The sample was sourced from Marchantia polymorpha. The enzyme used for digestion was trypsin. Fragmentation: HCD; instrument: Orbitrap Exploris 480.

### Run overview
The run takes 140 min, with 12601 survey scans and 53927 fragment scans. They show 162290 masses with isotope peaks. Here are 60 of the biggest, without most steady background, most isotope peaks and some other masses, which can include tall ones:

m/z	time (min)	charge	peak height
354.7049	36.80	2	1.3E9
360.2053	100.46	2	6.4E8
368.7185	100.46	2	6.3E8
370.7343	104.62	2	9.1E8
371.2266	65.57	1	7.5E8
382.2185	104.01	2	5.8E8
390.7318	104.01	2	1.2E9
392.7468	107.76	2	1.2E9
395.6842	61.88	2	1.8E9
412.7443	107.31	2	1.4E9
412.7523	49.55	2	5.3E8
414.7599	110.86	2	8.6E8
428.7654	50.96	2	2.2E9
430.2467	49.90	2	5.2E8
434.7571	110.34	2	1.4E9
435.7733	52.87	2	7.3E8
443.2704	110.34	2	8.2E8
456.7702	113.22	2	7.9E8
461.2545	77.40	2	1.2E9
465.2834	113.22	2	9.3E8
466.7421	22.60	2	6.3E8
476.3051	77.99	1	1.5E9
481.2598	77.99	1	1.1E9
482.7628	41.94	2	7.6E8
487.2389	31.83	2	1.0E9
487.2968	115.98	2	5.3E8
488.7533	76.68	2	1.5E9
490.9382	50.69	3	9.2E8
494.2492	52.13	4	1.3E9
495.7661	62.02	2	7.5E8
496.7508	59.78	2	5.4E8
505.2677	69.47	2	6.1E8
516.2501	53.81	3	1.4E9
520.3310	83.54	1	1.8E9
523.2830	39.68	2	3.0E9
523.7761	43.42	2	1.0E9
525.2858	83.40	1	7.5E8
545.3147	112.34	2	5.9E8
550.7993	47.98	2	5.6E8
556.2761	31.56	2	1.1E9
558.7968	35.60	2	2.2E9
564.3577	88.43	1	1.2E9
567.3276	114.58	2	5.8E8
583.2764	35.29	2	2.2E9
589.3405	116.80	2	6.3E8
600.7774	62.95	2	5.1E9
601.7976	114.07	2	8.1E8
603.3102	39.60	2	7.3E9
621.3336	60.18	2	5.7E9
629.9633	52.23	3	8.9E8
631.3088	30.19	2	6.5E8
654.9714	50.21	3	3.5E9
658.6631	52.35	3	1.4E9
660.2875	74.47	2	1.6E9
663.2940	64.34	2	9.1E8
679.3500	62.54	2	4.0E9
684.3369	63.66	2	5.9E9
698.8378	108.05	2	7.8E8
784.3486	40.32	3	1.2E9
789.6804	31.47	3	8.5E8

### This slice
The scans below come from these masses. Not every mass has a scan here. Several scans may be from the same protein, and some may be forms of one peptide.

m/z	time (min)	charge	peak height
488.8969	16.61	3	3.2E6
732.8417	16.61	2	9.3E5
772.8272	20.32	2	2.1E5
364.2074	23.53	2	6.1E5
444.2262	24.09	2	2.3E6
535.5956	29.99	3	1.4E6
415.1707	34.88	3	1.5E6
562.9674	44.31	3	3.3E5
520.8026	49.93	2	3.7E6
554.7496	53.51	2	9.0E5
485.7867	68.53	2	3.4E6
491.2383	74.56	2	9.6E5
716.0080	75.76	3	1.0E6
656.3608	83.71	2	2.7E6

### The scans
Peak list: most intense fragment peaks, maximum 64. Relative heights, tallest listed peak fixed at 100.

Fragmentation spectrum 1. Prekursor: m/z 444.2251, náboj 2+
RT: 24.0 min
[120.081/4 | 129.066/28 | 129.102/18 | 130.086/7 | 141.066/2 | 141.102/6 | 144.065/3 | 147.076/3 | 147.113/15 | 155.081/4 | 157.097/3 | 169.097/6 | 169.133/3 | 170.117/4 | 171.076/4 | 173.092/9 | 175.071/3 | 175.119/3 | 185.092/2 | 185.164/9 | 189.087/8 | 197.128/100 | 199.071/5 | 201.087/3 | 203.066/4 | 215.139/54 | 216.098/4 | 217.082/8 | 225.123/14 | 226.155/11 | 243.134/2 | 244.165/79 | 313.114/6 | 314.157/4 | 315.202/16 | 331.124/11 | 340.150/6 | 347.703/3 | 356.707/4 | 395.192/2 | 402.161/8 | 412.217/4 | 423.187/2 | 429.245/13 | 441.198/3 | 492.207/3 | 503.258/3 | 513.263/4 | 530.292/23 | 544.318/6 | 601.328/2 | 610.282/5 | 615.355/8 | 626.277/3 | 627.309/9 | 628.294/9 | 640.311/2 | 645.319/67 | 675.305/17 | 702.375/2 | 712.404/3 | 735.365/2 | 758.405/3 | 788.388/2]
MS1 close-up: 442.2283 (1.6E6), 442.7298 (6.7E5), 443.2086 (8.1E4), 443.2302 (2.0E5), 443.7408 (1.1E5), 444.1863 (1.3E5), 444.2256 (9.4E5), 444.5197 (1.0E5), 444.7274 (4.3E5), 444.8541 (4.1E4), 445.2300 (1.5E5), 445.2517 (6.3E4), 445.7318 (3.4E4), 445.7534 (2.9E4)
Marked peaks:
- 129.102: y1-H2O
- 130.086: y1-NH3
- 141.102: AP-CO internal
- 147.113: y1
- 169.097: AP internal
- 189.087: DT-CO internal
- 199.071: DT-H2O internal
- 215.139: a2
- 216.098: TN internal
- 217.082: DT internal
- 225.123: b2-H2O
- 226.155: y2-H2O
- 243.134: b2
- 244.165: y2
- 313.114: DTN-H2O internal
- 314.157: y6-H2O++
- 315.202: y3
- 331.124: DTN internal
- 340.150: b3-H2O
- 402.161: DTNA internal
- 412.217: y4-NH3
- 429.245: y4
- 441.198: b4-H2O
- 513.263: y5-NH3
- 530.292: y5
- 626.277: b6-H2O
- 627.309: y6-H2O
- 628.294: y6-NH3
- 645.319: y6
- 758.405: y7
Rank 1: EIDTNAPK [secure, 99%]

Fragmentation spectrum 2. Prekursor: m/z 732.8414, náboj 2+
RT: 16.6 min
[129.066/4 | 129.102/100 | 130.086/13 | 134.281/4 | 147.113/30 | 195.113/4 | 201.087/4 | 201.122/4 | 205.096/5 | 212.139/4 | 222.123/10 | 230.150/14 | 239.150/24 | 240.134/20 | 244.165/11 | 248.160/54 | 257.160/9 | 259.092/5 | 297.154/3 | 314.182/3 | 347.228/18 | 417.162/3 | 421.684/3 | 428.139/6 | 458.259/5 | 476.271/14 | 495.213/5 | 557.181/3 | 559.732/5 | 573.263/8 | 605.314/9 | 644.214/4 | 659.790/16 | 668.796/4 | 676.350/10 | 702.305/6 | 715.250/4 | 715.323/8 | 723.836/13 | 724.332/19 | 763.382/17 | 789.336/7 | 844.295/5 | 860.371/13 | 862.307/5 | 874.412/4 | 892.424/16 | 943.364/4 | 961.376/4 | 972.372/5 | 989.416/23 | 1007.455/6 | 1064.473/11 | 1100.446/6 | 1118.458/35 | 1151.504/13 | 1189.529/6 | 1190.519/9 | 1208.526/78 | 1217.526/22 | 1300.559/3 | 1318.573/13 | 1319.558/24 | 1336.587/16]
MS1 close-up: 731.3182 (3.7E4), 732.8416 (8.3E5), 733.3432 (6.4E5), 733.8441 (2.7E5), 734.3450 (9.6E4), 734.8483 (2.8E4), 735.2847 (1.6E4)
Marked peaks:
- 129.102: y1-H2O
- 130.086: y1-NH3
- 147.113: y1
- 201.087: AE internal
- 201.122: VT internal
- 230.150: y2-H2O
- 239.150: b2-H2O
- 240.134: b2-NH3
- 248.160: y2
- 257.160: b2
- 259.092: EE internal
- 297.154: b3-NH3
- 314.182: b3
- 347.228: y3
- 417.162: ESAE internal
- 421.684: b9-H2O++
- 458.259: y4-H2O
- 476.271: y4
- 495.213: b10++
- 559.732: b11++
- 573.263: b6
- 605.314: y5
- 659.790: b13++
- 668.796: y13++
- 676.350: y6
- 702.305: b7
- 723.836: precursor-H2O++
- 724.332: precursor-NH3++
- 763.382: y7
- 789.336: b8
- 860.371: b9
- 874.412: y8-H2O
- 892.424: y8
- 989.416: b10
- 1007.455: y9
- 1064.473: y10
- 1100.446: b11-H2O
- 1118.458: b11
- 1151.504: y11
- 1189.529: a12
- 1190.519: y12-H2O
- 1208.526: y12
- 1217.526: b12
- 1300.559: b13-H2O
- 1318.573: b13
- 1319.558: y13-NH3
- 1336.587: y13
Rank 1: KQGSGDESAEEVTK [secure, 99%]

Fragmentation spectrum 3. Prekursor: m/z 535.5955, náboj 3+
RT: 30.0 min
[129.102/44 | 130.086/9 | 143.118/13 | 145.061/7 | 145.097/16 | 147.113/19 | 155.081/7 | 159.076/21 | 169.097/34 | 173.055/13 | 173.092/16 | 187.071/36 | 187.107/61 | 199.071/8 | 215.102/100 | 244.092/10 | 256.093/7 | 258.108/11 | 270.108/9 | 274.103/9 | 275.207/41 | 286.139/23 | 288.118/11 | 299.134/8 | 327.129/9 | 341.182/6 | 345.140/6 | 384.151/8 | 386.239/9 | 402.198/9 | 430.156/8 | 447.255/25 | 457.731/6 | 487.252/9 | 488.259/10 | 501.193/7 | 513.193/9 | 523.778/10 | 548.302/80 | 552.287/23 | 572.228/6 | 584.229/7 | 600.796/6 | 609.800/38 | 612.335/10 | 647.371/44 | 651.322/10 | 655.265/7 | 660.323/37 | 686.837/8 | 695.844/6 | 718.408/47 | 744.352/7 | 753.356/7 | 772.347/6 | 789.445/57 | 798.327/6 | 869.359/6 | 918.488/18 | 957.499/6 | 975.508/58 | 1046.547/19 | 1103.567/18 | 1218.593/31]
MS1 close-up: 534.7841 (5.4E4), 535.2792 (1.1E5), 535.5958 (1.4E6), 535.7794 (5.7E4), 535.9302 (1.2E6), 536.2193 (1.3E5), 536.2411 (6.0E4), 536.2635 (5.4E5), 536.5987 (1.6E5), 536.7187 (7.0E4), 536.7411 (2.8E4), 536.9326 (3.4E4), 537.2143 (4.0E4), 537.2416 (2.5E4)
Marked peaks:
- 129.102: y1-H2O
- 130.086: y1-NH3
- 145.061: N[Deamidated]G-CO internal
- 145.097: AT-CO internal
- 147.113: y1
- 155.081: AT-H2O internal
- 159.076: TG internal
- 173.055: N[Deamidated]G internal
- 173.092: AT internal
- 187.071: DA internal
- 187.107: a2
- 215.102: b2
- 244.092: N[Deamidated]GA internal
- 256.093: TN[Deamidated]G-H2O internal
- 258.108: AGE internal
- 270.108: DAT-H2O internal
- 274.103: TN[Deamidated]G internal
- 275.207: y2
- 286.139: b3
- 288.118: DAT internal
- 345.140: ATN[Deamidated]G internal
- 402.198: TGDK internal
- 447.255: y4
- 488.259: y10++
- 523.778: y11++
- 548.302: y5
- 552.287: y12++
- 600.796: y13-H2O++
- 609.800: y13++
- 647.371: y6
- 651.322: y14-H2O++
- 660.323: y14++
- 686.837: y15-H2O++
- 695.844: y15++
- 718.408: y7
- 744.352: y16-H2O++
- 753.356: y16++
- 789.445: y8
- 798.327: b9-H2O
- 869.359: b10-H2O
- 918.488: y9
- 957.499: y10-H2O
- 975.508: y10
- 1046.547: y11
- 1103.567: y12
- 1218.593: y13
Rank 1: VDATN[Deamidated]GAGEAAVTGDKK [secure, 99%]

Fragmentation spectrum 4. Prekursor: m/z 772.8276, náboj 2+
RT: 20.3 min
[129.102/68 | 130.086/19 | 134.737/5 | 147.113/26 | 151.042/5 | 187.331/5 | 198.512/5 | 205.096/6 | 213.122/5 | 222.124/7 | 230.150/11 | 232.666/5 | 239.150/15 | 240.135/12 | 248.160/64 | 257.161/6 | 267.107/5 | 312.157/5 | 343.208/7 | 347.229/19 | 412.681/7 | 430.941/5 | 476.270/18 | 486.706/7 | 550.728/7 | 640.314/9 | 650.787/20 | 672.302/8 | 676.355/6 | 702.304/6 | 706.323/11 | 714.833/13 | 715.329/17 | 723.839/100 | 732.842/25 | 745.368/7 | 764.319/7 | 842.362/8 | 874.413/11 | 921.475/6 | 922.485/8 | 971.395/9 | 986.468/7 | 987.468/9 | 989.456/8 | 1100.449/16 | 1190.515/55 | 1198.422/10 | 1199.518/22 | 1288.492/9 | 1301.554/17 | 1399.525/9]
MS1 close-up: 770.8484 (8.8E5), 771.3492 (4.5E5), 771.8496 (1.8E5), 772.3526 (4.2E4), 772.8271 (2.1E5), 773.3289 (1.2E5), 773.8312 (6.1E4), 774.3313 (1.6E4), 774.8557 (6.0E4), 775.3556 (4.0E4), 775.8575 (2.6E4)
Compared with scan 2, this peptide measures about 79.97 Da heavier. Recurring here: that scan's b2, b7, y1, y2, y3, y4 and y6. Shifted by that mass: that scan's b11 to 1198.422, y12 to 1288.492.
Marked peaks:
- 129.102: y1-H2O
- 130.086: y1-NH3
- 147.113: y1
- 230.150: y2-H2O
- 239.150: b2-H2O
- 240.135: b2-NH3
- 248.160: y2
- 257.161: b2
- 347.229: y3
- 476.270: y4
- 550.728: b11-H3PO4++
- 650.787: b13-H3PO4++
- 676.355: y6
- 702.304: b7
- 723.839: precursor-H3PO4++
- 745.368: y7-H3PO4
- 764.319: precursor-NH3++
- 842.362: b9-H3PO4
- 874.413: y8-H3PO4
- 1100.449: b11-H3PO4
- 1190.515: y12-H3PO4
- 1198.422: b11
- 1199.518: b12-H3PO4
- 1288.492: y12
- 1399.525: y13-NH3
Rank 1: KQGSGDES[Phospho]AEEVTK [secure, 98%]

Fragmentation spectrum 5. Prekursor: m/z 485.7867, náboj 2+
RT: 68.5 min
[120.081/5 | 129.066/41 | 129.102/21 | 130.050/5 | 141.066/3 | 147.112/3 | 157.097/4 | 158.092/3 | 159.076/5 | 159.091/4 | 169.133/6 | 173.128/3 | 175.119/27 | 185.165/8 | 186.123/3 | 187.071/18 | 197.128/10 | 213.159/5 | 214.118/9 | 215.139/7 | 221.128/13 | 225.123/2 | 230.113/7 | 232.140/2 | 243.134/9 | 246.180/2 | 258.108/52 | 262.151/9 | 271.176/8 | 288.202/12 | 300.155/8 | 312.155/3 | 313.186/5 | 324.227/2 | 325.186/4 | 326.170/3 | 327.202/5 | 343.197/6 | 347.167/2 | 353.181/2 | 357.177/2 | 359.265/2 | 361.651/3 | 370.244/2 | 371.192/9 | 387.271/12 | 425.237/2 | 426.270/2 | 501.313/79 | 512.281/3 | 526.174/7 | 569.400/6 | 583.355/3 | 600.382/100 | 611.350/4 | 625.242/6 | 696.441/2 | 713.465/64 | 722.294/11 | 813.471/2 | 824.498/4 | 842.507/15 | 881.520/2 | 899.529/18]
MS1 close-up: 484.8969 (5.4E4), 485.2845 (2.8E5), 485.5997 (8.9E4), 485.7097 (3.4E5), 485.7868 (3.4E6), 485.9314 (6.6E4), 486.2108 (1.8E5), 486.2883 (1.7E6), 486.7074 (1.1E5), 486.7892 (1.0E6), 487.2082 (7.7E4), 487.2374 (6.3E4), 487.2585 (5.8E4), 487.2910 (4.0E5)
Marked peaks:
- 129.066: b2
- 158.092: y1-NH3
- 159.076: GE-CO internal
- 175.119: y1
- 185.165: LV-CO internal
- 186.123: VN-CO internal
- 187.071: GE internal
- 213.159: LV internal
- 214.118: VN internal
- 215.139: EL-CO internal
- 225.123: EL-H2O internal
- 230.113: a3
- 243.134: EL internal
- 258.108: b3
- 271.176: y2-NH3
- 288.202: y2
- 300.155: GEL internal
- 313.186: VNV internal
- 327.202: LVN internal
- 343.197: a4
- 353.181: b4-H2O
- 370.244: y3-NH3
- 371.192: b4
- 387.271: y3
- 426.270: LVNV internal
- 501.313: y4
- 583.355: y5-NH3
- 600.382: y5
- 696.441: y6-NH3
- 713.465: y6
- 824.498: y7-H2O
- 842.507: y7
- 881.520: y8-H2O
- 899.529: y8
Rank 1: AGELVNVLR [secure, 99%]

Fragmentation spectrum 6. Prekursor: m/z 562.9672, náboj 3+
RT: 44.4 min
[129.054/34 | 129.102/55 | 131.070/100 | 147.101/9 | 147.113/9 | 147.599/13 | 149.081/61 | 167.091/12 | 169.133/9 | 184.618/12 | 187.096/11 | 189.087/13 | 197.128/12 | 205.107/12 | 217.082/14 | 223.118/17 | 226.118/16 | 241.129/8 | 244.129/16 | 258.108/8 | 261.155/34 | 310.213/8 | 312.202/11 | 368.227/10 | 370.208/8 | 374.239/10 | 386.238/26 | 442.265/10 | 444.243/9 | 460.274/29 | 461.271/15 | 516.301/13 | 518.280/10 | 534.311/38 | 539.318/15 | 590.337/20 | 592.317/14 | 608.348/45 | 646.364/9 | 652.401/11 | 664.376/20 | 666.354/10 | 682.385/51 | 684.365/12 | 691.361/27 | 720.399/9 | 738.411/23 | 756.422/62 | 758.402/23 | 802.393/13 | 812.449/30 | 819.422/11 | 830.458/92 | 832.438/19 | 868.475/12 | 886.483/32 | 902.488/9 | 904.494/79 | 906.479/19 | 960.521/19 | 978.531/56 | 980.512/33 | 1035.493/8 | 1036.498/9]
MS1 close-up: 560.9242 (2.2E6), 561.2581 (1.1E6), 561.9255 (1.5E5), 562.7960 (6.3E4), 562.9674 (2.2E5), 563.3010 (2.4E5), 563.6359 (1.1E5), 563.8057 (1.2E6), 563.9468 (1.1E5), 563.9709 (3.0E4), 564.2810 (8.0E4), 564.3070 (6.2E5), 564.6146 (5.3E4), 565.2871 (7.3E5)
Marked peaks:
- 129.102: y1-H2O
- 147.113: y1
- 244.129: y2-NH3
- 261.155: y2
- 374.239: y3
- 444.243: y4-NH3
- 461.271: y4
- 539.318: b5
- 652.401: b6
- 691.361: y6
- 802.393: y7-NH3
- 819.422: y7
- 868.475: b8
- 978.531: b9-H2O
- 1035.493: y9
- 1036.498: y9 M+1
Rank 1: VDKPVISEQETSINK [secure, 99%]

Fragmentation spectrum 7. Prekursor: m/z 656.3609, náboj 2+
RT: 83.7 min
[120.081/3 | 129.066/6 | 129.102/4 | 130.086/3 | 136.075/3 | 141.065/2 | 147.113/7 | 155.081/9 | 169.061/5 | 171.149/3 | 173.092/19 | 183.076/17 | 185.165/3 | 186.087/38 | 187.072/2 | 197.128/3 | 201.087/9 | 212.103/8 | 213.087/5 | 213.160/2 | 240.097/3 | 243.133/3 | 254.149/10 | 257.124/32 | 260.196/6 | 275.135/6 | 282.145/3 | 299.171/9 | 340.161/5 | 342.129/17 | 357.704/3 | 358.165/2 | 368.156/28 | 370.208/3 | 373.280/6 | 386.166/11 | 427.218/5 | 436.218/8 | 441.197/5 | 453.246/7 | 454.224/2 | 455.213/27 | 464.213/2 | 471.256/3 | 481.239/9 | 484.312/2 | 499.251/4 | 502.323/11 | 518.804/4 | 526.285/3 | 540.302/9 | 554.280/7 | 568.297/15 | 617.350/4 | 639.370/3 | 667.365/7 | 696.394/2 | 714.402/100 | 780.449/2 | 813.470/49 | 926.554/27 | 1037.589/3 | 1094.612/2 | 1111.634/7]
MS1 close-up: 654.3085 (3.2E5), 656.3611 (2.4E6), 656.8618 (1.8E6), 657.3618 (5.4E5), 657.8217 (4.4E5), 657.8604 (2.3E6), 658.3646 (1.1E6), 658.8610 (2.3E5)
Marked peaks:
- 129.066: AG internal
- 129.102: y1-H2O
- 130.086: y1-NH3
- 147.113: y1
- 173.092: a2
- 183.076: b2-H2O
- 185.165: IV-CO internal
- 186.087: GQ internal
- 197.128: VP internal
- 201.087: b2
- 213.087: PD internal
- 213.160: IV internal
- 240.097: b3-H2O
- 243.133: EL internal
- 257.124: AGQ internal
- 260.196: y2
- 299.171: GQI internal
- 342.129: PDE internal
- 357.704: y6++
- 368.156: b4-H2O
- 370.208: AGQI internal
- 373.280: y3
- 386.166: b4
- 441.197: VPDE internal
- 455.213: PDEL internal
- 471.256: a5
- 481.239: b5-H2O
- 484.312: y4-H2O
- 499.251: b5
- 502.323: y4
- 518.804: y9-H2O++
- 568.297: PDELL internal
- 617.350: y5
- 696.394: y6-H2O
- 714.402: y6
- 813.470: y7
- 926.554: y8
- 1037.589: y9-NH3
- 1094.612: y10-NH3
- 1111.634: y10
Rank 1: EAGQIVPDELLK [secure, 99%]

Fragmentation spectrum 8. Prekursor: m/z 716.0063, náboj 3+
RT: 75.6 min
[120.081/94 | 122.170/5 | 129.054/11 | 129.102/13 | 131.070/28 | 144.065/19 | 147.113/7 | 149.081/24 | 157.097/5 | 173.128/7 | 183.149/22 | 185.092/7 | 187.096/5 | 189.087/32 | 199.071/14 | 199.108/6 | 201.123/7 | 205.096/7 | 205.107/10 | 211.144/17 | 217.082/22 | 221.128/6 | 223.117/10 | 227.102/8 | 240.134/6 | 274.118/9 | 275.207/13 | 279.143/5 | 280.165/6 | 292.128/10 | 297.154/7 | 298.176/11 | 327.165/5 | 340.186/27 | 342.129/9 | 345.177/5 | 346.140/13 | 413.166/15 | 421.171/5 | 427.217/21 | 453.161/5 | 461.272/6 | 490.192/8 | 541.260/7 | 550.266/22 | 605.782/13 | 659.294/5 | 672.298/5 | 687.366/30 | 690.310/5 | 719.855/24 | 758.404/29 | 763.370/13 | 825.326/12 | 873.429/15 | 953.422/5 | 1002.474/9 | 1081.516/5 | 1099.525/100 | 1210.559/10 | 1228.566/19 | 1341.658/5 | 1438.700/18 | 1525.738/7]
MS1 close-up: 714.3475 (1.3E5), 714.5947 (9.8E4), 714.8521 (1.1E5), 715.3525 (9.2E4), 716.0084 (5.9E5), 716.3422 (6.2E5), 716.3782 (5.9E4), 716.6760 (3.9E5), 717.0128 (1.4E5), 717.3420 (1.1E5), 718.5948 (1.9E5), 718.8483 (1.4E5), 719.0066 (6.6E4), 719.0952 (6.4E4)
Marked peaks:
- 120.081: F immonium
- 129.102: y1-H2O
- 147.113: y1
- 157.097: SP-CO internal
- 173.128: SI-CO internal
- 183.149: PI-CO internal
- 185.092: SP internal
- 189.087: a2
- 199.071: b2-H2O
- 199.108: EP-CO internal
- 201.123: SI internal
- 205.096: FG internal
- 211.144: PI internal
- 217.082: b2
- 227.102: EP internal
- 274.118: FGS-H2O internal
- 275.207: y2
- 280.165: ISP-H2O internal
- 292.128: FGS internal
- 298.176: ISP internal
- 340.186: PIE internal
- 342.129: PED internal
- 345.177: GSIS internal
- 346.140: b3-H2O
- 413.166: PEDA internal
- 421.171: b4
- 427.217: SPIE internal
- 461.272: y4
- 490.192: b5-H2O
- 541.260: y10-H2O++
- 550.266: y10++
- 605.782: y11-H2O++
- 687.366: y6
- 690.310: b7-H2O
- 719.855: y13++
- 758.404: y7
- 763.370: y14++
- 873.429: y8
- 1002.474: y9
- 1081.516: y10-H2O
- 1099.525: y10
- 1210.559: y11-H2O
- 1228.566: y11
- 1341.658: y12
- 1438.700: y13
- 1525.738: y14
Rank 1: DTFGSISPIEPEDAPEADKK [secure, 99%]

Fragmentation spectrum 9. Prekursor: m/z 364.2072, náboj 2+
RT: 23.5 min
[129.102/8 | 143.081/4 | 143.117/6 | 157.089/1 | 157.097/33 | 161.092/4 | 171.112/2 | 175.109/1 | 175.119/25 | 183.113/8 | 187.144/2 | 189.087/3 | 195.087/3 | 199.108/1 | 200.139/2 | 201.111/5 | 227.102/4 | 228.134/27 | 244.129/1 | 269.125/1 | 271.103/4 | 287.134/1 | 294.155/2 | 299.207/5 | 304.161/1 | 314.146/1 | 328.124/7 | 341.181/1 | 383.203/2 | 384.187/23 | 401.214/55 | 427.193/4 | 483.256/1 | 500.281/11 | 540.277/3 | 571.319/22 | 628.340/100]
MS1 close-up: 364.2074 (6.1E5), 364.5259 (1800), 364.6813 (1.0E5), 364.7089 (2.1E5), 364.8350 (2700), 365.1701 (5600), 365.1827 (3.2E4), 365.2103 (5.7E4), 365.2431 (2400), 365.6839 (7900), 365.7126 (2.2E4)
Marked peaks:
- 129.102: a2
- 143.117: GI-CO internal
- 157.097: b2
- 171.112: GI internal
- 175.119: y1
- 199.108: PE-CO internal
- 227.102: PE internal
- 228.134: GIG internal
- 287.134: y2-NH3
- 304.161: y2
- 383.203: y3-H2O
- 384.187: y3-NH3
- 401.214: y3
- 571.319: y5
- 628.340: y6
Rank 1: VGIGPER [outside chance, 35%] or VGIPGER [outside chance, 15%] or something unlisted [uncertain, 50%]

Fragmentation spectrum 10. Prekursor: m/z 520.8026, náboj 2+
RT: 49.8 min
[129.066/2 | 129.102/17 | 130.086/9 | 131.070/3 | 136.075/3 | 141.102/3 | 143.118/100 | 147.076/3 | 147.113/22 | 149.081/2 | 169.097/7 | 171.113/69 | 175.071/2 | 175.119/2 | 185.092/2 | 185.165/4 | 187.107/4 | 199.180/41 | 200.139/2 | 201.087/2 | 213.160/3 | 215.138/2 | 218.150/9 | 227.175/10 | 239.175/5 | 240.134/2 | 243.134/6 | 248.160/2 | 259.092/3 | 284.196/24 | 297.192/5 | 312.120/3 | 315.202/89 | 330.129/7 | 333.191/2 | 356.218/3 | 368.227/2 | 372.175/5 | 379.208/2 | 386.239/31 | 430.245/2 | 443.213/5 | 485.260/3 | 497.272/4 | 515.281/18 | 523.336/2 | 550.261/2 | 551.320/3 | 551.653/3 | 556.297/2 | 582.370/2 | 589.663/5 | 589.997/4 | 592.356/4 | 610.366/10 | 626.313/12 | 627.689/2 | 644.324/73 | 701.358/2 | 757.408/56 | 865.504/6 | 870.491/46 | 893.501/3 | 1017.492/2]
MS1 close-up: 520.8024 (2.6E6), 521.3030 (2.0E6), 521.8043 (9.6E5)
Marked peaks:
- 129.102: y1-H2O
- 130.086: y1-NH3
- 141.102: AP-CO internal
- 143.118: a2
- 147.113: y1
- 169.097: AP internal
- 171.113: b2
- 185.165: VL-CO internal
- 199.180: LI-CO internal
- 200.139: y2-H2O
- 201.087: EA internal
- 213.160: VL internal
- 215.138: IE-CO internal
- 218.150: y2
- 227.175: LI internal
- 240.134: APA internal
- 243.134: IE internal
- 259.092: EE internal
- 284.196: b3
- 297.192: y3-H2O
- 312.120: EEA-H2O internal
- 315.202: y3
- 330.129: EEA internal
- 356.218: LIE internal
- 368.227: y4-H2O
- 372.175: IEE internal
- 379.208: y7++
- 386.239: y4
- 443.213: IEEA internal
- 485.260: LIEE internal
- 497.272: y5-H2O
- 515.281: y5
- 626.313: y6-H2O
- 644.324: y6
- 757.408: y7
- 870.491: y8
Rank 1: AVLIEEAPAK [secure, 99%]

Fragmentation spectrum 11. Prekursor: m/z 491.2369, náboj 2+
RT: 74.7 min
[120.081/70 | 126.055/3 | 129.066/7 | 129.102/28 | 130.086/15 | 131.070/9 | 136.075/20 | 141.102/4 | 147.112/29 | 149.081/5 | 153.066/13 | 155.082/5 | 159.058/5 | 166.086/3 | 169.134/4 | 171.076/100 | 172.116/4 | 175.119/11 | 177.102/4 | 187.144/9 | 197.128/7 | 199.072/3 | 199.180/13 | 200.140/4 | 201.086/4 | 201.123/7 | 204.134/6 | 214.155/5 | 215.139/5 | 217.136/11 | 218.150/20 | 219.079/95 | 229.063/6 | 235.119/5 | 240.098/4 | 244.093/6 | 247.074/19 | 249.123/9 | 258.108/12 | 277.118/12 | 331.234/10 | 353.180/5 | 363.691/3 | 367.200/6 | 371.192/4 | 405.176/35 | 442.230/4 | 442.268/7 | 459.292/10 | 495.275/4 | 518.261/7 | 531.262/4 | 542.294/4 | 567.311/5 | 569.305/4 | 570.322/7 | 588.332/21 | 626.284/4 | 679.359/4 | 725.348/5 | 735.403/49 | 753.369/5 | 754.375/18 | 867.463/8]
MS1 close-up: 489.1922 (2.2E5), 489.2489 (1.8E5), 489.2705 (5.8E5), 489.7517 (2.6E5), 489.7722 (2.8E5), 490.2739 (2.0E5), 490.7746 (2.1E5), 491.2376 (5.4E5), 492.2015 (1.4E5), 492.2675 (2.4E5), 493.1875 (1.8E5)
Marked peaks:
- 120.081: F immonium
- 129.102: y1-H2O
- 130.086: y1-NH3
- 147.112: y1
- 200.140: y2-H2O
- 201.123: y2-NH3
- 218.150: y2
- 219.079: a2
- 229.063: b2-H2O
- 240.098: EQ-H2O internal
- 247.074: b2
- 249.123: FE-CO internal
- 258.108: EQ internal
- 277.118: FE internal
- 331.234: y3
- 353.180: EQI-H2O internal
- 371.192: EQI internal
- 405.176: FEQ internal
- 442.230: EQIA internal
- 442.268: y4-NH3
- 459.292: y4
- 518.261: FEQI internal
- 570.322: y5-H2O
- 588.332: y5
- 735.403: y6
Rank 1: DMFEQIAK [secure, 98%]

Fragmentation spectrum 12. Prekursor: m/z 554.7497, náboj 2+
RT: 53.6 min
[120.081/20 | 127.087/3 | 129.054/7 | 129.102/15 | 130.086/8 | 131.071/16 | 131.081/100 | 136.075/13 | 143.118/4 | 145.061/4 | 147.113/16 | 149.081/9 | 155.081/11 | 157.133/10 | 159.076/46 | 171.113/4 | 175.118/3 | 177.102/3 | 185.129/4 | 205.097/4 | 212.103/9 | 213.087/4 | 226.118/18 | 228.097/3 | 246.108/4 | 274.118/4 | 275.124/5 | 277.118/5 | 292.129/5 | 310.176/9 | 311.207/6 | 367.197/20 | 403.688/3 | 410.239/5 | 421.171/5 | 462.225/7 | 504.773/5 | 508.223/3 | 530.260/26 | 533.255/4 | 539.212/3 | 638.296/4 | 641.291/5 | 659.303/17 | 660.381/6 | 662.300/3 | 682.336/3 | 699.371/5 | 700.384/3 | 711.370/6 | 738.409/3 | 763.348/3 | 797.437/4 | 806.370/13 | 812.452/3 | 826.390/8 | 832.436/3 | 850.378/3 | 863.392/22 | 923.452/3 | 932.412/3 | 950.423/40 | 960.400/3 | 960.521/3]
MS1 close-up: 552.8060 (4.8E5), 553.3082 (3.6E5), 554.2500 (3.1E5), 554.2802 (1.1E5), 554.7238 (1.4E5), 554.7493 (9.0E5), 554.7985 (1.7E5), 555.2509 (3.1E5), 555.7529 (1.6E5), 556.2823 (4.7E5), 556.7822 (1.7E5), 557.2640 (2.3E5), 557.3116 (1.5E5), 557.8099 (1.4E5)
Marked peaks:
- 120.081: F immonium
- 129.102: y1-H2O
- 130.086: y1-NH3
- 131.081: a2
- 136.075: Y immonium
- 145.061: SG internal
- 147.113: y1
- 159.076: b2
- 177.102: GF-CO internal
- 205.097: GF internal
- 228.097: b3-H2O
- 246.108: b3
- 274.118: SGF-H2O internal
- 277.118: FE internal
- 292.129: SGF internal
- 310.176: y2
- 367.197: y3
- 403.688: y6++
- 421.171: SGFE internal
- 530.260: y4
- 641.291: y5-H2O
- 659.303: y5
- 806.370: y6
- 863.392: y7
- 932.412: y8-H2O
- 950.423: y8
Rank 1: SASGFEYGYK [secure, 99%]

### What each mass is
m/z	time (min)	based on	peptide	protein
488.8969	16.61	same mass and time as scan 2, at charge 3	KQGSGDESAEEVTK	RNA helicase (A0A176WLM4)
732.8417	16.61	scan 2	KQGSGDESAEEVTK	RNA helicase (A0A176WLM4)
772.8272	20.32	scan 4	KQGSGDES[Phospho]AEEVTK	RNA helicase (A0A176WLM4)
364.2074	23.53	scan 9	VGIGPER (only a guess)	-
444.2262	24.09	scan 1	EIDTNAPK	RNA helicase (A0A176WLM4)
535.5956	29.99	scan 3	VDATN[Deamidated]GAGEAAVTGDKK	RNA helicase (A0A176WLM4)
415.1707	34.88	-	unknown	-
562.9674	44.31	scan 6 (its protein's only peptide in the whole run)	VDKPVISEQETSINK	AMP-activated protein kinase glycogen-binding domain-containing protein (A0A176WHF5) (rests on one peptide)
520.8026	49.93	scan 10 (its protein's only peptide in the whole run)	AVLIEEAPAK	CobQ/CobB/MinD/ParA nucleotide binding domain-containing protein (A0A176W2N6) (rests on one peptide)
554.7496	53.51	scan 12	SASGFEYGYK	Uncharacterized protein (A0A176VP60)
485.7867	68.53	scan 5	AGELVNVLR	RNA helicase (A0A176WLM4)
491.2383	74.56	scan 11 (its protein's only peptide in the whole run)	DMFEQIAK	FAD-binding FR-type domain-containing protein (A0A176VUE2) (rests on one peptide)
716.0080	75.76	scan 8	DTFGSISPIEPEDAPEADKK	Uncharacterized protein (A0A176VP60)
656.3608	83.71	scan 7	EAGQIVPDELLK	RNA helicase (A0A176WLM4)

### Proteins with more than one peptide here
- Scans 1, 2, 3, 4, 5 and 7: 5 peptides of RNA helicase (AXG93_1467s1250, A0A176WLM4). These scans cover residues 46-62, 70-83, 504-524 and 543-550 of its 562 residues.
- Scans 8 and 12: 2 peptides of Uncharacterized protein (AXG93_939s1130, A0A176VP60). These scans cover residues 157-166 and 211-230 of its 230 residues.